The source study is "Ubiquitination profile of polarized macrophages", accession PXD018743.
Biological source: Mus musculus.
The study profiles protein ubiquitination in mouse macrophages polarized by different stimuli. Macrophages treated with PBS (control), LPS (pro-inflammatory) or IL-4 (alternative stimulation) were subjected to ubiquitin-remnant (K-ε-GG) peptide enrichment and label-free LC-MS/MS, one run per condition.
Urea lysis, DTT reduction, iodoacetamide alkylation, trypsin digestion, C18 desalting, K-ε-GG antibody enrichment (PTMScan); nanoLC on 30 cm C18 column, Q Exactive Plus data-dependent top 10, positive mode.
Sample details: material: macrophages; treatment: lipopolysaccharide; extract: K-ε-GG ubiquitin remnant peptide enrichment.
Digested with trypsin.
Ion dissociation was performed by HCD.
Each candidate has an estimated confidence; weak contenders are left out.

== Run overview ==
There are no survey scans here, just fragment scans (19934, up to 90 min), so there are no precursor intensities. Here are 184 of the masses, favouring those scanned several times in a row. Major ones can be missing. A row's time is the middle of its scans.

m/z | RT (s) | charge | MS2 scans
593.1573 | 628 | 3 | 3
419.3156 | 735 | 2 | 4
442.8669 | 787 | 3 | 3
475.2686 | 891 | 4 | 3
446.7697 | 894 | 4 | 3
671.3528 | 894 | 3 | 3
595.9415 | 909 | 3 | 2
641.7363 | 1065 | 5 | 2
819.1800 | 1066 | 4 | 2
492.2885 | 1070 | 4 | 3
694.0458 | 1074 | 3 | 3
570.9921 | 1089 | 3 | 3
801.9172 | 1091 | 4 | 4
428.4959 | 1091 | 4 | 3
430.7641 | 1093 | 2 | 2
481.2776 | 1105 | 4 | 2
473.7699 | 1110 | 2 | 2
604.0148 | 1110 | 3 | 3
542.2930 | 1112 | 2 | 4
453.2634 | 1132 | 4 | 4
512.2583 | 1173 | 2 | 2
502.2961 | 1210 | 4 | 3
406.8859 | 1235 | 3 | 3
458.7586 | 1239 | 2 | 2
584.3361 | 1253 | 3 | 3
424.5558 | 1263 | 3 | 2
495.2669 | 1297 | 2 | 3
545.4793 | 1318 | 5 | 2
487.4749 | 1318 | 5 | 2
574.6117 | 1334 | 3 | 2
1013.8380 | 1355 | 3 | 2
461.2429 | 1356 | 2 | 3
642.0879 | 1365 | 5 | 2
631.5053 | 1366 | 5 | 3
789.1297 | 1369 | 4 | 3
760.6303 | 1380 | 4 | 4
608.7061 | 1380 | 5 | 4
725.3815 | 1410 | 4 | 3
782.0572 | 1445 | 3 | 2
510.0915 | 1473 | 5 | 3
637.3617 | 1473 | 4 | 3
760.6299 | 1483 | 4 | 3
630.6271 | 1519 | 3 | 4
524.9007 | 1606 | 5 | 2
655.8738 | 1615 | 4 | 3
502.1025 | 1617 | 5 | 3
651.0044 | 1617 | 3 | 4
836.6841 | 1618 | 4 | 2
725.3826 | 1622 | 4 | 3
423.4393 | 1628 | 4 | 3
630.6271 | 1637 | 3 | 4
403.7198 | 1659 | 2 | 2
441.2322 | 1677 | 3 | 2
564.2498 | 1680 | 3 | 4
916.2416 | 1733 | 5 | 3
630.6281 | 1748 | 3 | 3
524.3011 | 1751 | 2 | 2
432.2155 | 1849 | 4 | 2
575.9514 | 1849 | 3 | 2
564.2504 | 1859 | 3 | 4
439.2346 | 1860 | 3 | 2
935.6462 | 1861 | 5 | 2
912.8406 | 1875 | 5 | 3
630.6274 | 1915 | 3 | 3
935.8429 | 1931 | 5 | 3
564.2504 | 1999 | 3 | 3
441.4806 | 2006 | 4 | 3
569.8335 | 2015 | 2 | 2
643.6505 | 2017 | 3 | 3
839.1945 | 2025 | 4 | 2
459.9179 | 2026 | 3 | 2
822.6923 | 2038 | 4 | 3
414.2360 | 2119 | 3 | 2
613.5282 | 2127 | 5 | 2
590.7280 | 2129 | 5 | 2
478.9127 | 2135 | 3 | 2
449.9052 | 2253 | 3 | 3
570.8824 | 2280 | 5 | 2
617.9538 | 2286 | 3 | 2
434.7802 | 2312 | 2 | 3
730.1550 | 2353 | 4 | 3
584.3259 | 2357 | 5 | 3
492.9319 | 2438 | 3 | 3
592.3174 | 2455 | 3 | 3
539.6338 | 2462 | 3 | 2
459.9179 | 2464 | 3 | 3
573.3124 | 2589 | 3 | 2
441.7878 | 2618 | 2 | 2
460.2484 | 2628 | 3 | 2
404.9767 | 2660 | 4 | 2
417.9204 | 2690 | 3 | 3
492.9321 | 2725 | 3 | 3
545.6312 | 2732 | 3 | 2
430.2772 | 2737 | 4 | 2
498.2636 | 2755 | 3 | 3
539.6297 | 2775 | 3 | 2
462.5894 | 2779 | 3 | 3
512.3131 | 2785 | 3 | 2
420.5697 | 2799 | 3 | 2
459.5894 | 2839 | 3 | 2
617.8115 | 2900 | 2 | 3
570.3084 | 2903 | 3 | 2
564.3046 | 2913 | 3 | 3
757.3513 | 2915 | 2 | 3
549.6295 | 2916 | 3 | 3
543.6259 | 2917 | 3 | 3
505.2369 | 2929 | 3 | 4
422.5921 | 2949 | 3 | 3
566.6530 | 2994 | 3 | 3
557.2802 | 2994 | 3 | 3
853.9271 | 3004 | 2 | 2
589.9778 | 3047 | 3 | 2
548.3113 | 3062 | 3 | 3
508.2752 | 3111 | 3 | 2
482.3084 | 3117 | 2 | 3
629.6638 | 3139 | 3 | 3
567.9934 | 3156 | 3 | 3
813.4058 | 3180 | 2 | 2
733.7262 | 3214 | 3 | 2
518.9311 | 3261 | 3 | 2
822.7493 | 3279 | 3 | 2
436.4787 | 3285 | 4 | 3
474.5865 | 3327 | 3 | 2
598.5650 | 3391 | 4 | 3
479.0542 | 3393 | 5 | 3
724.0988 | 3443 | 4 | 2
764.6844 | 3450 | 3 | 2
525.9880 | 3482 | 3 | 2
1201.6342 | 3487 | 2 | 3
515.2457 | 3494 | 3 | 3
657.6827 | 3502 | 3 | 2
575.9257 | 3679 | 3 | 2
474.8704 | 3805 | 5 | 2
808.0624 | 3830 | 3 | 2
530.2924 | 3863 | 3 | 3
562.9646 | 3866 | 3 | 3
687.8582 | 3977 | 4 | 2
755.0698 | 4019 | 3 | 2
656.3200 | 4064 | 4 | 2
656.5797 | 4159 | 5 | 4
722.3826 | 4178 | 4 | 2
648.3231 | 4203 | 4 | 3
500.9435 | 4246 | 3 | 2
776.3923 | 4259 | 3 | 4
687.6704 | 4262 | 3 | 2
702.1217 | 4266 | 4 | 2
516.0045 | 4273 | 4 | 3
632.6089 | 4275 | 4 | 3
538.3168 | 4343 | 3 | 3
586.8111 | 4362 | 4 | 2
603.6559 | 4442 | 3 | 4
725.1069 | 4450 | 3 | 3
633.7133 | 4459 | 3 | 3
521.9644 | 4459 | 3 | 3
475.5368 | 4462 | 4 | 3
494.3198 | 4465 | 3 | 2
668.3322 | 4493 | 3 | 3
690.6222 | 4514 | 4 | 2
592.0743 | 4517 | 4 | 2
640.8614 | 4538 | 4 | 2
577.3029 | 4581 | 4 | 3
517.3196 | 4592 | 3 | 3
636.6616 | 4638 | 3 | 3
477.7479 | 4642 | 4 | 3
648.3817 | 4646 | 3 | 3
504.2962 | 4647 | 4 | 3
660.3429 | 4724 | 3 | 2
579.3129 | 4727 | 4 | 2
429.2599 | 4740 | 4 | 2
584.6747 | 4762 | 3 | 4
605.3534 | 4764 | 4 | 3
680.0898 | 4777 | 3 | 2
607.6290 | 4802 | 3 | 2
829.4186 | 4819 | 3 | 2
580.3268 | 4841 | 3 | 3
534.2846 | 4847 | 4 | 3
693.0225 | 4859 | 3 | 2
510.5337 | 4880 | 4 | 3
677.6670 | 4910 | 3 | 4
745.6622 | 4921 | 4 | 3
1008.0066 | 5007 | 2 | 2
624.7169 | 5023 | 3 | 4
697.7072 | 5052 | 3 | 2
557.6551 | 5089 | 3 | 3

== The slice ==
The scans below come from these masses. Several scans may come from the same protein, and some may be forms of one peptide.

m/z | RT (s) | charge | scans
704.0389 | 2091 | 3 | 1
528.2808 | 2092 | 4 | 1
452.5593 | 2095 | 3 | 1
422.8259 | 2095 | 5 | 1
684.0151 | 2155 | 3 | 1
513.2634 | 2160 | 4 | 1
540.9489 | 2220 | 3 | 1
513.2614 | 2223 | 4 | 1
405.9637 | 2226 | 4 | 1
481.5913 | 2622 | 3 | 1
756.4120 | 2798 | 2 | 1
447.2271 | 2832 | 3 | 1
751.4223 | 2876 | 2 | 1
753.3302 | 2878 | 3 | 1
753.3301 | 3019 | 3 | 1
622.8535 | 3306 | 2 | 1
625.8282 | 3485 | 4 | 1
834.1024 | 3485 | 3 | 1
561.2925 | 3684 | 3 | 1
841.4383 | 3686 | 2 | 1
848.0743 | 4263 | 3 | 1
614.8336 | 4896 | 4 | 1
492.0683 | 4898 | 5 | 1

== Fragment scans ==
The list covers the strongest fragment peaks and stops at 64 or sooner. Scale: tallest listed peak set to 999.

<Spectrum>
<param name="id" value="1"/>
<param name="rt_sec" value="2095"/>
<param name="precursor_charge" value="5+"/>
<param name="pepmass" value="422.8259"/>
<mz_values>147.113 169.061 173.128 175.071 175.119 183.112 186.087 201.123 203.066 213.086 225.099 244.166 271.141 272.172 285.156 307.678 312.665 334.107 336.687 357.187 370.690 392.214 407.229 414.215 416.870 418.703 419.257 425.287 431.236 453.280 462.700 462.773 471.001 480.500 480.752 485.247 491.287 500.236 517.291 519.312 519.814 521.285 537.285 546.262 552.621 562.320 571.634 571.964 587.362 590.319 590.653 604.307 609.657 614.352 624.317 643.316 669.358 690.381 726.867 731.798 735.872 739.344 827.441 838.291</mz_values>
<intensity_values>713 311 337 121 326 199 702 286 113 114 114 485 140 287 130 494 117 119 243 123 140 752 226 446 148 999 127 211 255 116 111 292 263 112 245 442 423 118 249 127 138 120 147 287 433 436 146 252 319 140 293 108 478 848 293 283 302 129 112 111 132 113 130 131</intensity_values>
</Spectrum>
Suggested sequence: VGQIK[GG]EYHTLHQAVSSAK (99%)
From: E3 ubiquitin-protein ligase RNF213 (Rnf213, E9Q555)
Matched peaks: 147.11 is y1, 201.12 is y2-17, 285.16 is b3, 336.69 is y7-18^2, 357.19 is b8^3, 392.21 is y4, 491.29 is y5, 521.29 is y10^2, 562.32 is y6, 571.63 is y14^3, 571.96 is y14^3 13C, 690.38 is y7, 726.87 is y13-18^2, 735.87 is y13^2, 827.44 is y8

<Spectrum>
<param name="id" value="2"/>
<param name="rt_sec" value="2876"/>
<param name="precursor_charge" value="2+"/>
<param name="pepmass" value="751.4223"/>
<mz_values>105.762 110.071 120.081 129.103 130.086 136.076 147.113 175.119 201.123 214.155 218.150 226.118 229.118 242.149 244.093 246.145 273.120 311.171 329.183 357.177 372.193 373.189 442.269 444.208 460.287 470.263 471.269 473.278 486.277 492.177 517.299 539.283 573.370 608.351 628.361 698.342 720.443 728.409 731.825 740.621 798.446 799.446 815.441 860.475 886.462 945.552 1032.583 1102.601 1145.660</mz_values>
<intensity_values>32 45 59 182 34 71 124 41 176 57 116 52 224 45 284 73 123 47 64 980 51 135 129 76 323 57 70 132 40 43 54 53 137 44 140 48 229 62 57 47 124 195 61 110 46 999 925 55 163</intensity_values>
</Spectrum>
Suggested sequence: LDQISPQFIK[GG]AK (99%)
From: E3 ubiquitin-protein ligase RNF213 (Rnf213, E9Q555)
Matched peaks: 120.08 is immonium F, 129.10 is y1-18, 130.09 is y1-17, 147.11 is y1, 201.12 is a2, 214.16 is internal QI-28, 218.15 is y2, 226.12 is internal PQ, 229.12 is b2, 242.15 is internal QI, 244.09 is internal DQ, 329.18 is a3, 357.18 is b3, 373.19 is internal PQF, 442.27 is a4, 444.21 is internal DQIS, 460.29 is y3, 470.26 is b4, 473.28 is y7^2, 539.28 is b5-18, 573.37 is y4, 628.36 is y10-18^2, 720.44 is y5, 728.41 is internal PQFIK[GG], 799.45 is internal PQFIK[GG]A, 945.55 is y7, 1032.58 is y8, 1145.66 is y9

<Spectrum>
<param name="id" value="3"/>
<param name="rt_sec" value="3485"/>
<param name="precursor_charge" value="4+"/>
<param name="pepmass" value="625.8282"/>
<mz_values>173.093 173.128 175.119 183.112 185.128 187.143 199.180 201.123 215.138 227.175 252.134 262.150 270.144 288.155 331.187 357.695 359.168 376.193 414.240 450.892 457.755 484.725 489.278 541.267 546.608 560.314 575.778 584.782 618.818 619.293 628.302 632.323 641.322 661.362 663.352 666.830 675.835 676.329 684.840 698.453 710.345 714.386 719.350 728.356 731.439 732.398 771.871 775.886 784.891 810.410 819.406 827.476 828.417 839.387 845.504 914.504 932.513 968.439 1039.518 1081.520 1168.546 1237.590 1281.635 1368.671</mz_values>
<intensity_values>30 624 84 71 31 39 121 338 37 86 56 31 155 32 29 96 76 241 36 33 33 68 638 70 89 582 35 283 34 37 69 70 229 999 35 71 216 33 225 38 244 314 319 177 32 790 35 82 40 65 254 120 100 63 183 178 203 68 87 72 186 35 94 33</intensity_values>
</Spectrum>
Suggested sequence: TVK[GG]ESHGSVELSSLSLATAINSR (99%)
From: E3 ubiquitin-protein ligase RNF213 (Rnf213, E9Q555)
Matched peaks: 173.09 is internal AT, 173.13 is a2, 175.12 is y1, 183.11 is b2-18, 185.13 is internal LA, 201.12 is b2, 262.15 is y2, 270.14 is internal LSS-18, 288.16 is internal LSS, 331.19 is y6^2, 357.70 is y7-18^2, 359.17 is y3-17, 376.19 is y3, 414.24 is y8-18^2, 457.76 is y9-18^2, 489.28 is y4, 560.31 is y5, 575.78 is b10-18^2, 584.78 is b10^2, 632.32 is b11-18^2, 641.32 is b11^2, 661.36 is y6, 675.84 is b12-18^2, 676.33 is b12-17^2, 684.84 is b12^2, 714.39 is y7-18, 719.35 is b13-18^2, 728.36 is b13^2, 732.40 is y7, 775.89 is b14-18^2, 784.89 is b14^2, 819.41 is b15-18^2, 827.48 is y8-18, 828.42 is b15^2, 914.50 is y9-18, 932.51 is y9, 1039.52 is b9, 1281.64 is b11, 1368.67 is b12

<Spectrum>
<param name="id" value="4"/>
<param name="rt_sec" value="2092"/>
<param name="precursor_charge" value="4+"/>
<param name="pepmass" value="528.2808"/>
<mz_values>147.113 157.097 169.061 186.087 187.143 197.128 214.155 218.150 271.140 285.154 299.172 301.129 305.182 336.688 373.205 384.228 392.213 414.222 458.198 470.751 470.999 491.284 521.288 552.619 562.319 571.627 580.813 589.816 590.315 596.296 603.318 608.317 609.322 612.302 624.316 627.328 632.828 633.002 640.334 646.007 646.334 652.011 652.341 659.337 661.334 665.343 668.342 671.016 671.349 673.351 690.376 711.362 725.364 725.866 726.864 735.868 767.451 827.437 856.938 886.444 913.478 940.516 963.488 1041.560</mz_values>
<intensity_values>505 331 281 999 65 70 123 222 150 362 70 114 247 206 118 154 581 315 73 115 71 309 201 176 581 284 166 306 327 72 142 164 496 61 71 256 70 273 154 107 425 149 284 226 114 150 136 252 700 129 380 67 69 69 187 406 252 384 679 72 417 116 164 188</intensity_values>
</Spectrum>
Same neutral mass as scan 1, at another charge and at about the same time. The peaks in common include that scan's y4, y5, y6, y7, y8, y10^2, y13^2 and y14^3.
Suggested sequence: VGQIK[GG]EYHTLHQAVSSAK (99%)
From: E3 ubiquitin-protein ligase RNF213 (Rnf213, E9Q555)
Matched peaks: 147.11 is y1, 157.10 is b2, 186.09 is internal GQ, 218.15 is y2, 285.15 is b3, 299.17 is internal GQI, 301.13 is internal YH, 305.18 is y3, 336.69 is y7-18^2, 392.21 is y4, 414.22 is y8^2, 491.28 is y5, 521.29 is y10^2, 562.32 is y6, 571.63 is y14^3, 580.81 is y11-18^2, 589.82 is y11^2, 590.32 is y11^2 13C, 609.32 is y15^3, 652.01 is y16^3, 652.34 is y16^3 13C, 671.02 is y17^3, 671.35 is y12^2, 673.35 is y7-17, 690.38 is y7, 726.86 is y13-18^2, 735.87 is y13^2, 827.44 is y8, 856.94 is y14^2, 913.48 is y15^2, 940.52 is y9, 1041.56 is y10

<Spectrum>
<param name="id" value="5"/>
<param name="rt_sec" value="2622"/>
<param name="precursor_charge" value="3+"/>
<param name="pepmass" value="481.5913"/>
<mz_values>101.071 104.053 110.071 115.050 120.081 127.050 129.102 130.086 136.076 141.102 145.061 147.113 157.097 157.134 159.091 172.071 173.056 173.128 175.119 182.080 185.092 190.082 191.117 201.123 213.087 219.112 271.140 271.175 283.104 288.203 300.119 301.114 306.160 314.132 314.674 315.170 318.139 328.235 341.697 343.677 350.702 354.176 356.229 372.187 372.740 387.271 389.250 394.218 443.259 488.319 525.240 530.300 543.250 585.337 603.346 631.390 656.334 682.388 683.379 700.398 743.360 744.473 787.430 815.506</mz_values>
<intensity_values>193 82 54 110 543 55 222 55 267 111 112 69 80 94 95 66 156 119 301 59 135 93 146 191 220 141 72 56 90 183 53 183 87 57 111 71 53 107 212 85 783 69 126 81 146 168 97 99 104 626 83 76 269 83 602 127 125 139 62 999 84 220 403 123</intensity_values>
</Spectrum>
Suggested sequence: DGQK[GG]ISPDTVLR (99%)
From: E3 ubiquitin-protein ligase RNF213 (Rnf213, E9Q555)
Matched peaks: 101.07 is immonium Q, 145.06 is a2, 157.10 is internal SP-28, 173.06 is b2, 173.13 is internal IS-28, 175.12 is y1, 185.09 is internal SP, 201.12 is internal IS, 213.09 is internal PD, 271.18 is y2-17, 283.10 is b3-18, 288.20 is y2, 300.12 is internal SPD, 301.11 is b3, 314.13 is internal PDT, 328.24 is internal K[GG]I-28, 341.70 is y6-18^2, 350.70 is y6^2, 356.23 is internal K[GG]I, 372.19 is b6^2, 387.27 is y3, 394.22 is y7^2, 443.26 is internal K[GG]IS, 488.32 is y4, 525.24 is b4-18, 543.25 is b4, 585.34 is y5-18, 603.35 is y5, 656.33 is b5, 682.39 is y6-18, 700.40 is y6, 743.36 is b6, 787.43 is y7

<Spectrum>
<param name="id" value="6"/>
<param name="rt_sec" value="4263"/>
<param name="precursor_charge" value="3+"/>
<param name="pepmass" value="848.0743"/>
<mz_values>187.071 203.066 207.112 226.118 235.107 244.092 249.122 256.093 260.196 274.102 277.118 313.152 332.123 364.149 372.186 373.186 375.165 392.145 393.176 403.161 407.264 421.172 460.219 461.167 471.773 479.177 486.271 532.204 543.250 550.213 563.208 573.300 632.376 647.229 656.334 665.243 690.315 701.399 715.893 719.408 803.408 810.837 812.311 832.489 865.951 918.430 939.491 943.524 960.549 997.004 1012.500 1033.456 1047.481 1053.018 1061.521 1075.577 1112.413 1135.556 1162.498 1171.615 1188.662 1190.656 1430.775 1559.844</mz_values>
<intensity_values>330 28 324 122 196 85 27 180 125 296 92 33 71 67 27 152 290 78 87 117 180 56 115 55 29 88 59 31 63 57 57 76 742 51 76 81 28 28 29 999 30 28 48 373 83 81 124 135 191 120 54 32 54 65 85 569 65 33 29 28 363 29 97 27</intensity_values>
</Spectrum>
Suggested sequence: ADSFEDFGNEK[GG]LDQISPQFIK (99%)
From: E3 ubiquitin-protein ligase RNF213 (Rnf213, E9Q555)
Matched peaks: 187.07 is b2, 203.07 is internal DS, 207.11 is internal SF-28, 226.12 is internal PQ, 235.11 is internal SF, 244.09 is internal NE, 249.12 is internal FE-28, 256.09 is b3-18, 260.20 is y2, 274.10 is b3, 277.12 is internal FE, 313.15 is internal SPQ, 364.15 is internal SFE, 372.19 is internal EK[GG], 373.19 is internal PQF, 392.15 is internal FED, 393.18 is a4, 403.16 is b4-18, 407.26 is y3, 421.17 is b4, 460.22 is internal SPQF, 471.77 is y8-18^2, 479.18 is internal DSFE, 486.27 is internal PQFI, 532.20 is b5-18, 543.25 is internal GNEK[GG], 550.21 is b5, 632.38 is y5, 647.23 is b6-18, 665.24 is b6, 701.40 is y6-18, 719.41 is y6, 812.31 is b7, 832.49 is y7, 865.95 is y14^2, 939.49 is y15^2, 943.52 is y8-17, 960.55 is y8, 997.00 is y16^2, 1053.02 is y17-17^2, 1061.52 is y17^2, 1075.58 is y9, 1112.41 is b10, 1188.66 is y10, 1559.84 is y12

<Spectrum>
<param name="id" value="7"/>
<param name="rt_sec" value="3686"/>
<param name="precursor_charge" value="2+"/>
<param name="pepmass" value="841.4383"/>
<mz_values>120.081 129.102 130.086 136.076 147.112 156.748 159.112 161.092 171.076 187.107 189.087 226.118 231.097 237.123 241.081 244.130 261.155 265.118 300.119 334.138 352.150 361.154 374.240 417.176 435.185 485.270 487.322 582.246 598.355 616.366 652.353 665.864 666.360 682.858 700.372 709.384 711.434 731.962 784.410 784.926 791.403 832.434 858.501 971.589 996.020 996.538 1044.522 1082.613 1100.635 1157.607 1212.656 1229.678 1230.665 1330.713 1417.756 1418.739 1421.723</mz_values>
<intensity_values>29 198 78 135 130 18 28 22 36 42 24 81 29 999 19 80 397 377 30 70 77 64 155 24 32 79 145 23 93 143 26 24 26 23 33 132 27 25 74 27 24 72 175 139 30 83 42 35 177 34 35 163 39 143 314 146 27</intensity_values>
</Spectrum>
Suggested sequence: TYSTEELK[GG]ELLNK (99%)
From: E3 ubiquitin-protein ligase RNF213 (Rnf213, E9Q555)
Matched peaks: 129.10 is y1-18, 130.09 is y1-17, 136.08 is immonium Y, 147.11 is y1, 161.09 is internal ST-28, 171.08 is internal ST-18, 189.09 is internal ST, 231.10 is internal TE, 237.12 is a2, 244.13 is y2-17, 261.16 is y2, 265.12 is b2, 334.14 is b3-18, 352.15 is b3, 374.24 is y3, 435.19 is b4-18, 485.27 is internal ELK[GG], 487.32 is y4, 582.25 is b5, 598.36 is y5-18, 616.37 is y5, 665.86 is y10^2, 666.36 is y10^2 13C, 700.37 is y11-18^2, 709.38 is y11^2, 832.43 is parent-18^2, 858.50 is y6, 971.59 is y7, 1082.61 is y8-18, 1100.64 is y8, 1212.66 is y9-17, 1229.68 is y9, 1330.71 is y10, 1417.76 is y11, 1421.72 is b11

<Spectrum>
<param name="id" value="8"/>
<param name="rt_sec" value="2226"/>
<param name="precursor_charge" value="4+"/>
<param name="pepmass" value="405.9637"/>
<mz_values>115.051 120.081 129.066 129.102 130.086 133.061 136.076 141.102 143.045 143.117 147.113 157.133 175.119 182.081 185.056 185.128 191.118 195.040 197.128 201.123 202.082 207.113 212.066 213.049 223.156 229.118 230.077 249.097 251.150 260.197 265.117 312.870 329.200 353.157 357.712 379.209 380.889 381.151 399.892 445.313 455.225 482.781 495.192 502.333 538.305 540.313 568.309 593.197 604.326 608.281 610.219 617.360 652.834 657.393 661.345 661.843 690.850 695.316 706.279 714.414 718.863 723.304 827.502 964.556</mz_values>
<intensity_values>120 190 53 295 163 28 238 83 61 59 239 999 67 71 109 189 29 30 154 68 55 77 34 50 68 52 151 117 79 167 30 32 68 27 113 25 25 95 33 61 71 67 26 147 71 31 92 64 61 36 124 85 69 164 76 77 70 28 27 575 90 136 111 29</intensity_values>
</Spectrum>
Suggested sequence: ALDNDQHLPDK[GG]LK (99%)
From: E3 ubiquitin-protein ligase RNF213 (Rnf213, E9Q555)
Matched peaks: 129.10 is y1-18, 130.09 is y1-17, 147.11 is y1, 157.13 is a2, 185.13 is b2, 201.12 is internal LD-28, 202.08 is internal DN-28, 223.16 is internal HL-28, 229.12 is internal LD, 230.08 is internal DN, 251.15 is internal HL, 260.20 is y2, 357.71 is y5^2, 379.21 is internal QHL, 381.15 is internal DQH, 455.23 is internal PDK[GG], 482.78 is y7^2, 495.19 is internal NDQH, 502.33 is y3, 538.31 is y8-17^2, 568.31 is internal LPDK[GG], 604.33 is y9^2, 617.36 is y4, 652.83 is y10-17^2, 661.35 is y10^2, 661.84 is y10^2 13C, 714.41 is y5, 718.86 is y11^2, 827.50 is y6, 964.56 is y7

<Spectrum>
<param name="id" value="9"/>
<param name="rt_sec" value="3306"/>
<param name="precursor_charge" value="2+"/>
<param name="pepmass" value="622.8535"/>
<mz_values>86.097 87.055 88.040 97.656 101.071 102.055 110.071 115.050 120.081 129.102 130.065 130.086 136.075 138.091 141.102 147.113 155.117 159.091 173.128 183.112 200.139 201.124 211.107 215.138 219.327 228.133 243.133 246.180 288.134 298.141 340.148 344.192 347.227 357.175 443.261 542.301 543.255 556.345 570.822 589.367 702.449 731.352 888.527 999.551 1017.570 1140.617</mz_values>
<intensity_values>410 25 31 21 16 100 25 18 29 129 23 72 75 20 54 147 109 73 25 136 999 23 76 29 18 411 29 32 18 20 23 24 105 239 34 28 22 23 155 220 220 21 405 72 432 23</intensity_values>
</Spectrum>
Suggested sequence: NLEWLK[GG]TVK (99%)
From: E3 ubiquitin-protein ligase RNF213 (Rnf213, E9Q555)
Matched peaks: 86.10 is immonium L/I, 87.06 is a1, 102.06 is immonium E, 129.10 is y1-18, 130.09 is y1-17, 147.11 is y1, 159.09 is immonium W, 173.13 is internal TV-28, 183.11 is internal TV-18, 200.14 is a2, 201.12 is internal TV, 211.11 is b2-17, 215.14 is internal LE-28, 228.13 is b2, 243.13 is internal LE, 246.18 is y2, 340.15 is b3-17, 344.19 is internal K[GG]T, 347.23 is y3, 357.18 is b3, 443.26 is internal K[GG]TV, 543.26 is b4, 556.35 is internal LK[GG]TV, 589.37 is y4, 702.45 is y5, 888.53 is y6, 999.55 is y7-18, 1017.57 is y7

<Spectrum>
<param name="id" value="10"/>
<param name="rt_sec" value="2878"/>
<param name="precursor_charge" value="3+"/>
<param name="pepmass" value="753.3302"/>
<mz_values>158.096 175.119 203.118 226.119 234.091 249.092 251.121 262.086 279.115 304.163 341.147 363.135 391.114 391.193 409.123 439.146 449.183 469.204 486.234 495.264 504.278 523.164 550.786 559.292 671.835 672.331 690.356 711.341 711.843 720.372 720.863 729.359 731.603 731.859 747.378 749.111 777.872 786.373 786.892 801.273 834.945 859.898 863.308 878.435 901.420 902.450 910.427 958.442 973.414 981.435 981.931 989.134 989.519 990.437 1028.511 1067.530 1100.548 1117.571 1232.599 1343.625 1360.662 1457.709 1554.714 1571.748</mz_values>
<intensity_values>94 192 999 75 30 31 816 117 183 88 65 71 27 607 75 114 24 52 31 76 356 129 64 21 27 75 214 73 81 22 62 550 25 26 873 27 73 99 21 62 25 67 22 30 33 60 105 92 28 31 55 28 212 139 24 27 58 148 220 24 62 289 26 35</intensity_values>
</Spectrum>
Suggested sequence: FMC[Carbamidomethyl]TM[Oxidation]NPQDQK[GG]GWISER (99%)
From: E3 ubiquitin-protein ligase RNF213 (Rnf213, E9Q555)
Matched peaks: 175.12 is y1, 226.12 is internal PQ, 234.09 is internal C[Carbamidomethyl]T-28, 249.09 is internal TM[Oxidation], 251.12 is a2, 262.09 is internal C[Carbamidomethyl]T, 279.12 is b2, 304.16 is y2, 341.15 is internal PQD, 363.14 is internal TM[Oxidation]N, 391.19 is y3, 409.12 is internal C[Carbamidomethyl]TM[Oxidation], 439.15 is b3, 469.20 is internal PQDQ, 486.23 is internal DQK[GG], 495.26 is y7^2, 504.28 is y4, 523.16 is internal C[Carbamidomethyl]TM[Oxidation]N, 559.29 is y8^2, 671.84 is y10-18^2, 690.36 is y5, 711.34 is internal PQDQK[GG], 729.36 is y11^2, 747.38 is y6, 777.87 is y12-17^2, 786.37 is y12^2, 801.27 is b6, 859.90 is y13^2, 901.42 is y14-18^2, 910.43 is y14^2, 958.44 is y15-64^2, 981.44 is y15-18^2, 981.93 is y15-17^2, 989.52 is y7, 990.44 is y15^2, 1100.55 is y8-17, 1117.57 is y8, 1232.60 is y9, 1343.63 is y10-17, 1360.66 is y10, 1457.71 is y11, 1554.71 is y12-17, 1571.75 is y12

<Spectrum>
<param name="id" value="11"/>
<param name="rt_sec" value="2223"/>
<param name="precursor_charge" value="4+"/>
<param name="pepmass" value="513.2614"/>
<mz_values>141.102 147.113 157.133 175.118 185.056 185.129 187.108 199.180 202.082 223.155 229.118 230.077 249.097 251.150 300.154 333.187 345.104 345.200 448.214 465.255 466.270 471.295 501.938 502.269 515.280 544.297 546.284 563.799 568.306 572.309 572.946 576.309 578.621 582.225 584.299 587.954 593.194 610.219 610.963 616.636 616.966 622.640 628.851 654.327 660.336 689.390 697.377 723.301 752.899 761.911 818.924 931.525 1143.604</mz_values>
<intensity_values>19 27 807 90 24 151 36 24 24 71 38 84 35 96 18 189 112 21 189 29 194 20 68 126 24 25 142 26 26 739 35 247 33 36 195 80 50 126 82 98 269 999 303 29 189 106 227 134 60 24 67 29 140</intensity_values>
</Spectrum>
Relative to scan 8, this peptide measures about 429.19 Da heavier. The peaks in common include that scan's b2. Moved by the same mass, divided by the ion's charge: scan 8's y1 to 576.31 (y5 here), y2 to 689.39 (y6 here), y3 to 931.53 (y7 here), y5 to 1143.60 (y9 here), y5^2 to 572.31 (y9^2 here).
Suggested sequence: ALDNDQHLPDK[GG]LKDSAR (99%)
From: E3 ubiquitin-protein ligase RNF213 (Rnf213, E9Q555)
Matched peaks: 157.13 is a2, 175.12 is y1, 185.13 is b2, 202.08 is internal DN-28, 223.16 is internal HL-28, 229.12 is internal LD, 230.08 is internal DN, 251.15 is internal HL, 300.15 is b3, 333.19 is y3, 345.10 is internal DND, 345.20 is y6^2, 448.21 is y4, 465.26 is y11^3, 466.27 is y7^2, 546.28 is y13^3, 563.80 is y9-17^2, 568.31 is internal LPDK[GG], 572.31 is y9^2, 576.31 is y5, 584.30 is y14^3, 622.64 is y15^3, 628.85 is y10^2, 660.34 is y16^3, 689.39 is y6, 697.38 is y11^2, 752.90 is y12-17^2, 818.92 is y13^2, 931.53 is y7, 1143.60 is y9

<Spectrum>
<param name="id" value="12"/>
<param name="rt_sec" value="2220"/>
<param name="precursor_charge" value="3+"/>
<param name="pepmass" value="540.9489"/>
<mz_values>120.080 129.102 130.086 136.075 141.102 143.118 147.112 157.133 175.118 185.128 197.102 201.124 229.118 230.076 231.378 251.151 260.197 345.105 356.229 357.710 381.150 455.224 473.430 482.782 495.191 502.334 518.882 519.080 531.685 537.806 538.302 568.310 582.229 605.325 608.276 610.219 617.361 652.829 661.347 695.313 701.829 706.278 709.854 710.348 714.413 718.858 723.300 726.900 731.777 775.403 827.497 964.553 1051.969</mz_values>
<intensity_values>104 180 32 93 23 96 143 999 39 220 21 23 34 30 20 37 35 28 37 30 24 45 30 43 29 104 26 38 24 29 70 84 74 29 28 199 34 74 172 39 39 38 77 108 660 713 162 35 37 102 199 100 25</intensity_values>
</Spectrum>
The same neutral mass as scan 8, at another charge and at about the same time. Recurring here: that scan's y4, y5, y5^2, y6, y7, y7^2, y10^2 and y11^2.
Suggested sequence: ALDNDQHLPDK[GG]LK (99%)
From: E3 ubiquitin-protein ligase RNF213 (Rnf213, E9Q555)
Matched peaks: 129.10 is y1-18, 130.09 is y1-17, 147.11 is y1, 157.13 is a2, 185.13 is b2, 201.12 is internal LD-28, 229.12 is internal LD, 230.08 is internal DN, 251.15 is internal HL, 260.20 is y2, 345.11 is internal DND, 356.23 is internal K[GG]L, 357.71 is y5^2, 381.15 is internal DQH, 455.22 is internal PDK[GG], 482.78 is y7^2, 495.19 is internal NDQH, 502.33 is y3, 537.81 is y8-18^2, 538.30 is y8-17^2, 568.31 is internal LPDK[GG], 617.36 is y4, 652.83 is y10-17^2, 661.35 is y10^2, 709.85 is y11-18^2, 710.35 is y11-17^2, 714.41 is y5, 718.86 is y11^2, 775.40 is y12^2, 827.50 is y6, 964.55 is y7

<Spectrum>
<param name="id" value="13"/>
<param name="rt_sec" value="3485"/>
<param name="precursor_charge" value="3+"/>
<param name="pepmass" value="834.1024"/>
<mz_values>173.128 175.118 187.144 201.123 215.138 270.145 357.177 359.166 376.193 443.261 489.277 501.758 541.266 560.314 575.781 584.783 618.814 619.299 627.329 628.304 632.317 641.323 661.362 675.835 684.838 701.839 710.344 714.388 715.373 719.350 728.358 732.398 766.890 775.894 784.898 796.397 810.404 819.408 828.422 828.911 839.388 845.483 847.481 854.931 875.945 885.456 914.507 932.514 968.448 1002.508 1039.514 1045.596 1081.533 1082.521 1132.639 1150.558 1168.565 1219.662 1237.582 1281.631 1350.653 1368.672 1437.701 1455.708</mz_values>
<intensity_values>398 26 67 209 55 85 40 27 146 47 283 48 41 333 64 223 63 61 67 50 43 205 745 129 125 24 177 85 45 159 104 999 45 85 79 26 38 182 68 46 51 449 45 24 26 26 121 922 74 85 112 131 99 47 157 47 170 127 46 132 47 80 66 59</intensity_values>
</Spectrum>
Same neutral mass as scan 3, at another charge and at about the same time. Shared peaks include that scan's b15^2, y1, y3, y4, y5, y6, y7 and y9.
Suggested sequence: TVK[GG]ESHGSVELSSLSLATAINSR (99%)
From: E3 ubiquitin-protein ligase RNF213 (Rnf213, E9Q555)
Matched peaks: 173.13 is a2, 175.12 is y1, 201.12 is b2, 359.17 is y3-17, 376.19 is y3, 443.26 is b3, 489.28 is y4, 560.31 is y5, 575.78 is b10-18^2, 584.78 is b10^2, 632.32 is b11-18^2, 641.32 is b11^2, 661.36 is y6, 675.84 is b12-18^2, 684.84 is b12^2, 714.39 is y7-18, 715.37 is y7-17, 719.35 is b13-18^2, 728.36 is b13^2, 732.40 is y7, 775.89 is b14-18^2, 784.90 is b14^2, 796.40 is b6, 819.41 is b15-18^2, 828.42 is b15^2, 845.48 is y8, 875.95 is b16-18^2, 914.51 is y9-18, 932.51 is y9, 1039.51 is b9, 1045.60 is y10, 1132.64 is y11, 1168.57 is b10, 1219.66 is y12, 1281.63 is b11, 1350.65 is b12-18, 1368.67 is b12, 1437.70 is b13-18, 1455.71 is b13

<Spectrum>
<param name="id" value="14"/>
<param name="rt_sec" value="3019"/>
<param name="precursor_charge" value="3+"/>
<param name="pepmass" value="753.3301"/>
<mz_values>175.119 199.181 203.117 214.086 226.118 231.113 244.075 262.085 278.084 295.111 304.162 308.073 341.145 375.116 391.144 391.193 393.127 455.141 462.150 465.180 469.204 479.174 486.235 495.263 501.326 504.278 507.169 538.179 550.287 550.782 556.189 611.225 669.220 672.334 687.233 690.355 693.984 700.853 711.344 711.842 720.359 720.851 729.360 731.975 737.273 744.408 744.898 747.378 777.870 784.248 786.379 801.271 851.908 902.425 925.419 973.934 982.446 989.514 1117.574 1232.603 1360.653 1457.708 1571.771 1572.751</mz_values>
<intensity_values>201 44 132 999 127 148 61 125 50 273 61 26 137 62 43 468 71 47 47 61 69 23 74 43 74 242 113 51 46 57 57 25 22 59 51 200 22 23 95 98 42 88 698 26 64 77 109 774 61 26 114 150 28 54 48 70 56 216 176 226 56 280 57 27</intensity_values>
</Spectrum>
Same precursor as scan 10, but 2 min later. A modification may sit on another residue here, which would move the fragments between the two sites. Recurring here: scan 10's y7, y7^2, y8, y9, y10, y11, y11^2 and y12^2.
Suggested sequence: FM[Oxidation]C[Carbamidomethyl]TMNPQDQK[GG]GWISER (99%)
From: E3 ubiquitin-protein ligase RNF213 (Rnf213, E9Q555)
Matched peaks: 175.12 is y1, 226.12 is internal PQ, 231.11 is b2-64, 244.08 is internal C[Carbamidomethyl]T-18, 262.09 is internal C[Carbamidomethyl]T, 295.11 is b2, 304.16 is y2, 308.07 is internal M[Oxidation]C[Carbamidomethyl], 341.15 is internal PQD, 375.12 is internal C[Carbamidomethyl]TM-18, 391.14 is b3-64, 391.19 is y3, 393.13 is internal C[Carbamidomethyl]TM, 455.14 is b3, 469.20 is internal PQDQ, 495.26 is y7^2, 504.28 is y4, 507.17 is internal C[Carbamidomethyl]TMN, 538.18 is b4-18, 550.29 is y8-18^2, 550.78 is y8-17^2, 556.19 is b4, 669.22 is b5-18, 687.23 is b5, 690.36 is y5, 711.34 is internal PQDQK[GG], 720.36 is y11-18^2, 720.85 is y11-17^2, 729.36 is y11^2, 737.27 is b6-64, 747.38 is y6, 777.87 is y12-17^2, 784.25 is b6-17, 786.38 is y12^2, 801.27 is b6, 851.91 is y13^2, 902.43 is y14^2, 973.93 is y15-17^2, 982.45 is y15^2, 989.51 is y7, 1117.57 is y8, 1232.60 is y9, 1360.65 is y10, 1457.71 is y11

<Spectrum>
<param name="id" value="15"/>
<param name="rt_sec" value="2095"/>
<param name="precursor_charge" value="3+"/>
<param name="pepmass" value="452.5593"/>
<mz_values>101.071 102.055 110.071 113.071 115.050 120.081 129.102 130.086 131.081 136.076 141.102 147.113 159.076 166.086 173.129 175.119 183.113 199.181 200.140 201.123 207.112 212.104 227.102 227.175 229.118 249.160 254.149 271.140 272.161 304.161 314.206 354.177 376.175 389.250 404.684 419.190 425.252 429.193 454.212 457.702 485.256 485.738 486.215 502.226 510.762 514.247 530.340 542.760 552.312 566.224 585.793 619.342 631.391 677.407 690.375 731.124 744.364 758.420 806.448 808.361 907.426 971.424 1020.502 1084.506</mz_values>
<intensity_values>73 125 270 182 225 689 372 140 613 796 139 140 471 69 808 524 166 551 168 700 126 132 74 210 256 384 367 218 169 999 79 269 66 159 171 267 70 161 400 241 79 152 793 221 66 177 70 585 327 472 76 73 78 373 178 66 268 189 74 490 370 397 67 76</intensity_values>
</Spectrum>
Suggested sequence: ASLLYK[GG]M[Oxidation]DER (99%)
From: E3 ubiquitin-protein ligase RNF213 (Rnf213, E9Q555)
Matched peaks: 102.06 is immonium E, 131.08 is a2, 136.08 is immonium Y, 159.08 is b2, 173.13 is internal SL-28, 175.12 is y1, 183.11 is internal SL-18, 199.18 is internal LL-28, 201.12 is internal SL, 227.18 is internal LL, 254.15 is b3-18, 272.16 is b3, 304.16 is y2, 314.21 is internal SLL, 404.68 is y5^2, 419.19 is y3, 486.22 is y6^2, 502.23 is y4-64, 510.76 is y7-64^2, 542.76 is y7^2, 566.22 is y4, 744.36 is y5-64, 808.36 is y5, 907.43 is y6-64, 971.42 is y6, 1084.51 is y7

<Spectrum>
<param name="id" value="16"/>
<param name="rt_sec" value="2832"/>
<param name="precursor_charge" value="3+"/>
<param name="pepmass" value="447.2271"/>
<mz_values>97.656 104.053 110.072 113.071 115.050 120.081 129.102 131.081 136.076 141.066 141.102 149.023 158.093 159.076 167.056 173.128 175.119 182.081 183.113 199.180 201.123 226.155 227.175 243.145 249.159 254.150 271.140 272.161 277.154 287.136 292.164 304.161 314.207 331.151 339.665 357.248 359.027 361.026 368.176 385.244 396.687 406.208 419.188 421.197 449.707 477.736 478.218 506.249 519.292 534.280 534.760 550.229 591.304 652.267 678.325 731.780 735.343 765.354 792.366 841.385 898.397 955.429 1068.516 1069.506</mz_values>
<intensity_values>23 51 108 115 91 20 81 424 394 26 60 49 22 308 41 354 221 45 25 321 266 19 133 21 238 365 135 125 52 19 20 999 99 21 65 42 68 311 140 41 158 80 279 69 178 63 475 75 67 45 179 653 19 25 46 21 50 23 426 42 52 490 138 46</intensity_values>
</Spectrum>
Relative to scan 15, the neutral mass is about 16.00 Da lighter. Shared peaks include scan 15's b2, b3, y1, y2 and y3. Moved by the same mass, divided by the ion's charge: scan 15's y4 to 550.23, y5 to 792.37, y5^2 to 396.69, y6 to 955.43, y6^2 to 478.22.
Suggested sequence: ASLLYK[GG]MDER (99%)
From: E3 ubiquitin-protein ligase RNF213 (Rnf213, E9Q555)
Matched peaks: 104.05 is immonium M, 131.08 is a2, 136.08 is immonium Y, 141.07 is b2-18, 158.09 is y1-17, 159.08 is b2, 173.13 is internal SL-28, 175.12 is y1, 183.11 is internal SL-18, 199.18 is internal LL-28, 201.12 is internal SL, 227.18 is internal LL, 249.16 is internal LY-28, 254.15 is b3-18, 272.16 is b3, 277.15 is internal LY, 287.14 is y2-17, 304.16 is y2, 314.21 is internal SLL, 357.25 is a4, 385.24 is b4, 396.69 is y5^2, 406.21 is internal YK[GG], 419.19 is y3, 478.22 is y6^2, 519.29 is internal LYK[GG], 534.76 is y7^2, 550.23 is y4, 591.30 is y8^2, 792.37 is y5, 955.43 is y6, 1068.52 is y7

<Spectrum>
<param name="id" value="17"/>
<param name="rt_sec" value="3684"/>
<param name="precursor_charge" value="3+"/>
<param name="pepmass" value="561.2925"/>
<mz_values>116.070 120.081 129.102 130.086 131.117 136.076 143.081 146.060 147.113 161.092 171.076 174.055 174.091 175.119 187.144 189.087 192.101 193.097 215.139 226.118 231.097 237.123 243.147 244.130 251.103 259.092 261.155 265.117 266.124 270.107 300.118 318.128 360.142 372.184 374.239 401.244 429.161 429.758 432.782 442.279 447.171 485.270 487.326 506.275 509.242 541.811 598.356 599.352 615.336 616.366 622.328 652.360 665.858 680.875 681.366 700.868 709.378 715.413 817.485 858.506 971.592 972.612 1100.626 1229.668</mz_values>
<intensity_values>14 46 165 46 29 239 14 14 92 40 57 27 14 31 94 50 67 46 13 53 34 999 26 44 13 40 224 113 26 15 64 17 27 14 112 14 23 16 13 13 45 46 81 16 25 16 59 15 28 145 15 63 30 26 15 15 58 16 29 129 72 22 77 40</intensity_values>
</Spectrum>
The same neutral mass as scan 7, at another charge and at about the same time. Shared peaks include scan 7's y4, y5, y6, y7, y8, y9, y10^2 and y11^2.
Suggested sequence: TYSTEELK[GG]ELLNK (99%)
From: E3 ubiquitin-protein ligase RNF213 (Rnf213, E9Q555)
Matched peaks: 129.10 is y1-18, 130.09 is y1-17, 136.08 is immonium Y, 147.11 is y1, 161.09 is internal ST-28, 171.08 is internal ST-18, 189.09 is internal ST, 231.10 is internal TE, 237.12 is a2, 243.15 is y2-18, 244.13 is y2-17, 251.10 is internal YS, 259.09 is internal EE, 261.16 is y2, 265.12 is b2, 300.12 is internal STE-18, 318.13 is internal STE, 360.14 is internal TEE, 372.18 is internal K[GG]E, 374.24 is y3, 429.76 is y6^2, 447.17 is internal STEE, 485.27 is internal ELK[GG], 487.33 is y4, 541.81 is y8-18^2, 598.36 is y5-18, 615.34 is y9^2, 616.37 is y5, 665.86 is y10^2, 700.87 is y11-17^2, 709.38 is y11^2, 858.51 is y6, 971.59 is y7, 1100.63 is y8, 1229.67 is y9

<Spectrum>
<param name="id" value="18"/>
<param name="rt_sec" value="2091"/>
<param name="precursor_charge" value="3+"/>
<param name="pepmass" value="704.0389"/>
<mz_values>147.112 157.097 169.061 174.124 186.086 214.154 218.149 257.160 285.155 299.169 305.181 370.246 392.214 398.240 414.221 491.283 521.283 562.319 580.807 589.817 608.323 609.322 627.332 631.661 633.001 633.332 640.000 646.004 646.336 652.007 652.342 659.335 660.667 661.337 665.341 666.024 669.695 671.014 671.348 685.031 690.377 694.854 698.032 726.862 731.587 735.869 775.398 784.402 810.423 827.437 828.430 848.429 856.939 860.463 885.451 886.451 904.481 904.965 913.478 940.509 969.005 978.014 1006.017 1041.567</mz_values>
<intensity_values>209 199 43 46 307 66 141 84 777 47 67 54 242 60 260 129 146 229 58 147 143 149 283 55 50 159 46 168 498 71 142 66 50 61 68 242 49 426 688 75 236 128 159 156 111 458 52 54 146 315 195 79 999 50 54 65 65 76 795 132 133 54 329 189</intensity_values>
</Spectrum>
The same neutral mass as scan 4, in a different charge state and at about the same time. Recurring here: scan 4's y11^2, y12^2, y13^2, y14^2, y15^2, y15^3, y16^3 and y17^3.
Suggested sequence: VGQIK[GG]EYHTLHQAVSSAK (99%)
From: E3 ubiquitin-protein ligase RNF213 (Rnf213, E9Q555)
Matched peaks: 147.11 is y1, 157.10 is b2, 186.09 is internal GQ, 218.15 is y2, 257.16 is a3, 285.16 is b3, 299.17 is internal GQI, 305.18 is y3, 370.25 is a4, 392.21 is y4, 398.24 is b4, 414.22 is y8^2, 491.28 is y5, 521.28 is y10^2, 562.32 is y6, 580.81 is y11-18^2, 589.82 is y11^2, 609.32 is y15^3, 633.33 is b10-18^2, 652.01 is y16^3, 652.34 is y16^3 13C, 671.01 is y17^3, 671.35 is y12^2, 690.38 is y7, 698.03 is parent-18^3, 726.86 is y13-18^2, 735.87 is y13^2, 810.42 is b13^2, 827.44 is y8, 848.43 is y14-17^2, 856.94 is y14^2, 904.48 is y15-18^2, 904.97 is y15-17^2, 913.48 is y15^2, 940.51 is y9, 969.01 is y16-17^2, 1006.02 is y17^2, 1041.57 is y10

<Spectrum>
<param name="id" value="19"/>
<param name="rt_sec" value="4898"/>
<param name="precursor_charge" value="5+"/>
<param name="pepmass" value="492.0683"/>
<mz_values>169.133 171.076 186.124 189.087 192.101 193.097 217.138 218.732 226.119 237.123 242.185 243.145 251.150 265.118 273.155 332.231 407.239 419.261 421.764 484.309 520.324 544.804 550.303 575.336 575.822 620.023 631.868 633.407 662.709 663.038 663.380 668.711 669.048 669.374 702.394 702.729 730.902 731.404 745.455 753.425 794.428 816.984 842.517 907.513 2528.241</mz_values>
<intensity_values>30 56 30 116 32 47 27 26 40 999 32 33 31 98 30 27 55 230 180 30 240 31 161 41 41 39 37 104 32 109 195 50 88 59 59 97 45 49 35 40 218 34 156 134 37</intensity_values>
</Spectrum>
Suggested sequence: TYSTEELKELLNKLMLMSGKK (99%)
From: E3 ubiquitin-protein ligase RNF213 (Rnf213, E9Q555)
Matched peaks: 171.08 is internal ST-18, 186.12 is internal GK, 189.09 is internal ST, 237.12 is a2, 242.19 is internal LK, 243.15 is internal NK, 265.12 is b2, 273.16 is internal SGK, 332.23 is y3, 419.26 is y4, 484.31 is internal LKEL, 550.30 is y5, 575.34 is y10^2, 631.87 is y11^2, 663.38 is y6, 668.71 is y17^3, 669.05 is y17^3 13C, 702.39 is y18^3, 702.73 is y18^3 13C, 731.40 is y19^3, 794.43 is y7, 816.98 is y14^2, 907.51 is y8
Probably co-isolated: HLGVILPAVMLALK (3+), giving 251.15 is b2, 407.24 is b4, 520.32 is b5, 633.41 is b6, 842.52 is y8

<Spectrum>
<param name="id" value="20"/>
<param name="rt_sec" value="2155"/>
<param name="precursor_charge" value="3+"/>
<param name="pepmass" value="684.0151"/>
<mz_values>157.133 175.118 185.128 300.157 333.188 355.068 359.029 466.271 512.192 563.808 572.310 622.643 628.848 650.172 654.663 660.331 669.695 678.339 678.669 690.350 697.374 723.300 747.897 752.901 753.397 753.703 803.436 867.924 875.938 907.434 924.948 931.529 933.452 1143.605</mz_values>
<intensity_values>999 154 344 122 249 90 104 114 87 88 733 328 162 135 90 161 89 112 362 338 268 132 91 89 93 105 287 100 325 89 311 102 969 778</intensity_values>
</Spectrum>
The same neutral mass as scan 11, in a different charge state. A modification may sit on another residue here, which would move the fragments between the two sites. The peaks in common include scan 11's y7, y7^2, y9, y9^2, y10^2, y11^2, y15^3 and y16^3.
Suggested sequence: ALDNDQHLPDKLK[GG]DSAR (99%)
From: E3 ubiquitin-protein ligase RNF213 (Rnf213, E9Q555)
Matched peaks: 157.13 is a2, 175.12 is y1, 185.13 is b2, 300.16 is b3, 333.19 is y3, 466.27 is y7^2, 512.19 is b5-17, 572.31 is y9^2, 622.64 is y15^3, 628.85 is y10^2, 660.33 is y16^3, 678.34 is parent-17^3, 690.35 is y5, 697.37 is y11^2, 752.90 is y12-17^2, 753.40 is y12-17^2 13C, 803.44 is y6, 875.94 is y14^2, 907.43 is b8, 924.95 is y15-17^2, 931.53 is y7, 933.45 is y15^2, 1143.61 is y9

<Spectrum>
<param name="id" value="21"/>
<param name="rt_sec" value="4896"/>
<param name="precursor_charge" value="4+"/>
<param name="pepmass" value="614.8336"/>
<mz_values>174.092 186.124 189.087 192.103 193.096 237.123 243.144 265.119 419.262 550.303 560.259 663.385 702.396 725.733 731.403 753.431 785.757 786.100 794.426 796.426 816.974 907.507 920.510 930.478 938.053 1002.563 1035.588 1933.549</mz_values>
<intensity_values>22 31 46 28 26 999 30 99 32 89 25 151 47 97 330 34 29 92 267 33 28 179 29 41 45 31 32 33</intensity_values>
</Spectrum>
Same neutral mass as scan 19, at another charge and at about the same time. The peaks in common include scan 19's y4, y5, y6, y7, y8, y14^2, y18^3 and y19^3.
Suggested sequence: TYSTEELKELLNKLMLMSGKK (99%)
From: E3 ubiquitin-protein ligase RNF213 (Rnf213, E9Q555)
Matched peaks: 186.12 is internal GK, 189.09 is internal ST, 237.12 is a2, 243.14 is internal NK, 265.12 is b2, 419.26 is y4, 550.30 is y5, 663.39 is y6, 702.40 is y18^3, 731.40 is y19^3, 785.76 is y20^3, 794.43 is y7, 816.97 is y14^2, 907.51 is y8, 938.05 is y16^2, 1002.56 is y17^2, 1035.59 is y9

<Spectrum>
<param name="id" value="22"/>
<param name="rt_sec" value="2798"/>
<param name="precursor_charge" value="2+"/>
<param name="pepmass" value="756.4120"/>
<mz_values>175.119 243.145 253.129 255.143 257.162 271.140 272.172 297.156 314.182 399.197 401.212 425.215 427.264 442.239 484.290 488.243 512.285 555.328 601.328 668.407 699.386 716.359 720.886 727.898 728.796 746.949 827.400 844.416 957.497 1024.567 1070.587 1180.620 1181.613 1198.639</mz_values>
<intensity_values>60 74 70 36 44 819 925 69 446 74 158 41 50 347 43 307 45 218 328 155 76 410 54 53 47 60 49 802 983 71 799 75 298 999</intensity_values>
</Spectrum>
Suggested sequence: AK[GG]QLLQDISEPR (99%)
From: E3 ubiquitin-protein ligase RNF213 (Rnf213, E9Q555)
Matched peaks: 175.12 is y1, 255.14 is y2-17, 272.17 is y2, 297.16 is b2-17, 314.18 is b2, 401.21 is y3, 425.22 is b3-17, 442.24 is b3, 484.29 is internal K[GG]QL, 488.24 is y4, 555.33 is b4, 601.33 is y5, 668.41 is b5, 716.36 is y6, 720.89 is y11^2, 827.40 is y7-17, 844.42 is y7, 957.50 is y8, 1024.57 is b8, 1070.59 is y9, 1180.62 is y10-18, 1181.61 is y10-17, 1198.64 is y10

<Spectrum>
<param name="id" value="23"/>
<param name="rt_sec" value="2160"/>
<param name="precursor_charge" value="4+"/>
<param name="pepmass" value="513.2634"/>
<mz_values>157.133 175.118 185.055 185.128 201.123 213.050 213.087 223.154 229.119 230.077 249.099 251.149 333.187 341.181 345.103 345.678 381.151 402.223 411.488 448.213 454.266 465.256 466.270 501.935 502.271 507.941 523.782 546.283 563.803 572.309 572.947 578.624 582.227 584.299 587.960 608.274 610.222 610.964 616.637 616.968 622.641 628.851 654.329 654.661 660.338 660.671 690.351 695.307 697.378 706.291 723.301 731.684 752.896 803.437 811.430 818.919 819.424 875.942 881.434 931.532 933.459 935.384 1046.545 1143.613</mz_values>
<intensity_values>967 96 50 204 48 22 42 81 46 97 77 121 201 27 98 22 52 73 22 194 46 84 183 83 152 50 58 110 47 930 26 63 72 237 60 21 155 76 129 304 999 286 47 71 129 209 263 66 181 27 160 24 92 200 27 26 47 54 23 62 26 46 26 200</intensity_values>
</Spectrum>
The same neutral mass as scan 20, at another charge and at about the same time. Shared peaks include scan 20's y9, y9^2, y10^2, y11^2, y14^2, y15^2, y15^3 and y16^3.
Suggested sequence: ALDNDQHLPDKLK[GG]DSAR (99%)
From: E3 ubiquitin-protein ligase RNF213 (Rnf213, E9Q555)
Matched peaks: 157.13 is a2, 175.12 is y1, 185.13 is b2, 201.12 is internal LD-28, 213.09 is internal PD, 223.15 is internal HL-28, 229.12 is internal LD, 230.08 is internal DN, 251.15 is internal HL, 333.19 is y3, 341.18 is internal PDK, 345.10 is internal DND, 345.68 is y5^2, 381.15 is internal DQH, 402.22 is y6^2, 448.21 is y4, 454.27 is internal LPDK, 465.26 is y11^3, 466.27 is y7^2, 507.94 is y12^3, 523.78 is y8^2, 546.28 is y13^3, 563.80 is y9-17^2, 572.31 is y9^2, 584.30 is y14^3, 622.64 is y15^3, 628.85 is y10^2, 660.34 is y16^3, 660.67 is y16^3 13C, 690.35 is y5, 697.38 is y11^2, 752.90 is y12-17^2, 803.44 is y6, 811.43 is internal PDKLK[GG]D, 818.92 is y13^2, 819.42 is y13^2 13C, 875.94 is y14^2, 931.53 is y7, 933.46 is y15^2, 1046.55 is y8, 1143.61 is y9

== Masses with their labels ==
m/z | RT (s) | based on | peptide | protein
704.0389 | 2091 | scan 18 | VGQIK[GG]EYHTLHQAVSSAK | Rnf213
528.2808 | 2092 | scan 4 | VGQIK[GG]EYHTLHQAVSSAK | Rnf213
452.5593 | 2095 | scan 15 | ASLLYK[GG]M[Oxidation]DER | Rnf213
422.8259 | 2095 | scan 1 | VGQIK[GG]EYHTLHQAVSSAK | Rnf213
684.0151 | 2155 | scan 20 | ALDNDQHLPDKLK[GG]DSAR | Rnf213
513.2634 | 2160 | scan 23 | ALDNDQHLPDKLK[GG]DSAR | Rnf213
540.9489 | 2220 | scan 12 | ALDNDQHLPDK[GG]LK | Rnf213
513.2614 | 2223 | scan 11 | ALDNDQHLPDK[GG]LKDSAR | Rnf213
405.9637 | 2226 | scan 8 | ALDNDQHLPDK[GG]LK | Rnf213
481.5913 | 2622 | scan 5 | DGQK[GG]ISPDTVLR | Rnf213
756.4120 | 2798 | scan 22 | AK[GG]QLLQDISEPR | Rnf213
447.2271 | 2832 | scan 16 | ASLLYK[GG]MDER | Rnf213
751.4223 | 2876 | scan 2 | LDQISPQFIK[GG]AK | Rnf213
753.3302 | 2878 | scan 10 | FMC[Carbamidomethyl]TM[Oxidation]NPQDQK[GG]GWISER | Rnf213
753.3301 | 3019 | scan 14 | FM[Oxidation]C[Carbamidomethyl]TMNPQDQK[GG]GWISER | Rnf213
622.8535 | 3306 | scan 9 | NLEWLK[GG]TVK | Rnf213
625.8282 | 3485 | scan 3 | TVK[GG]ESHGSVELSSLSLATAINSR | Rnf213
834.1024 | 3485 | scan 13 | TVK[GG]ESHGSVELSSLSLATAINSR | Rnf213
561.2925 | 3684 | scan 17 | TYSTEELK[GG]ELLNK | Rnf213
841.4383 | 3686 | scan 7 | TYSTEELK[GG]ELLNK | Rnf213
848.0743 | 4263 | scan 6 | ADSFEDFGNEK[GG]LDQISPQFIK | Rnf213
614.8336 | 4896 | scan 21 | TYSTEELKELLNKLMLMSGKK | Rnf213
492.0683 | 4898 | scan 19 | TYSTEELKELLNKLMLMSGKK | Rnf213

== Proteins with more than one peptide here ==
- Scans 1, 2, 3, 4, 5, 6, 7, 8, 9, 10, 11, 12, 13, 14, 15, 16, 17, 18, 19, 20, 21, 22 and 23: 13 peptides of E3 ubiquitin-protein ligase RNF213 (Rnf213, E9Q555). These scans cover residues 1286-1320, 1345-1377, 1436-1445, 1461-1506, 1516-1527 and 1542-1562 of its 5148 residues.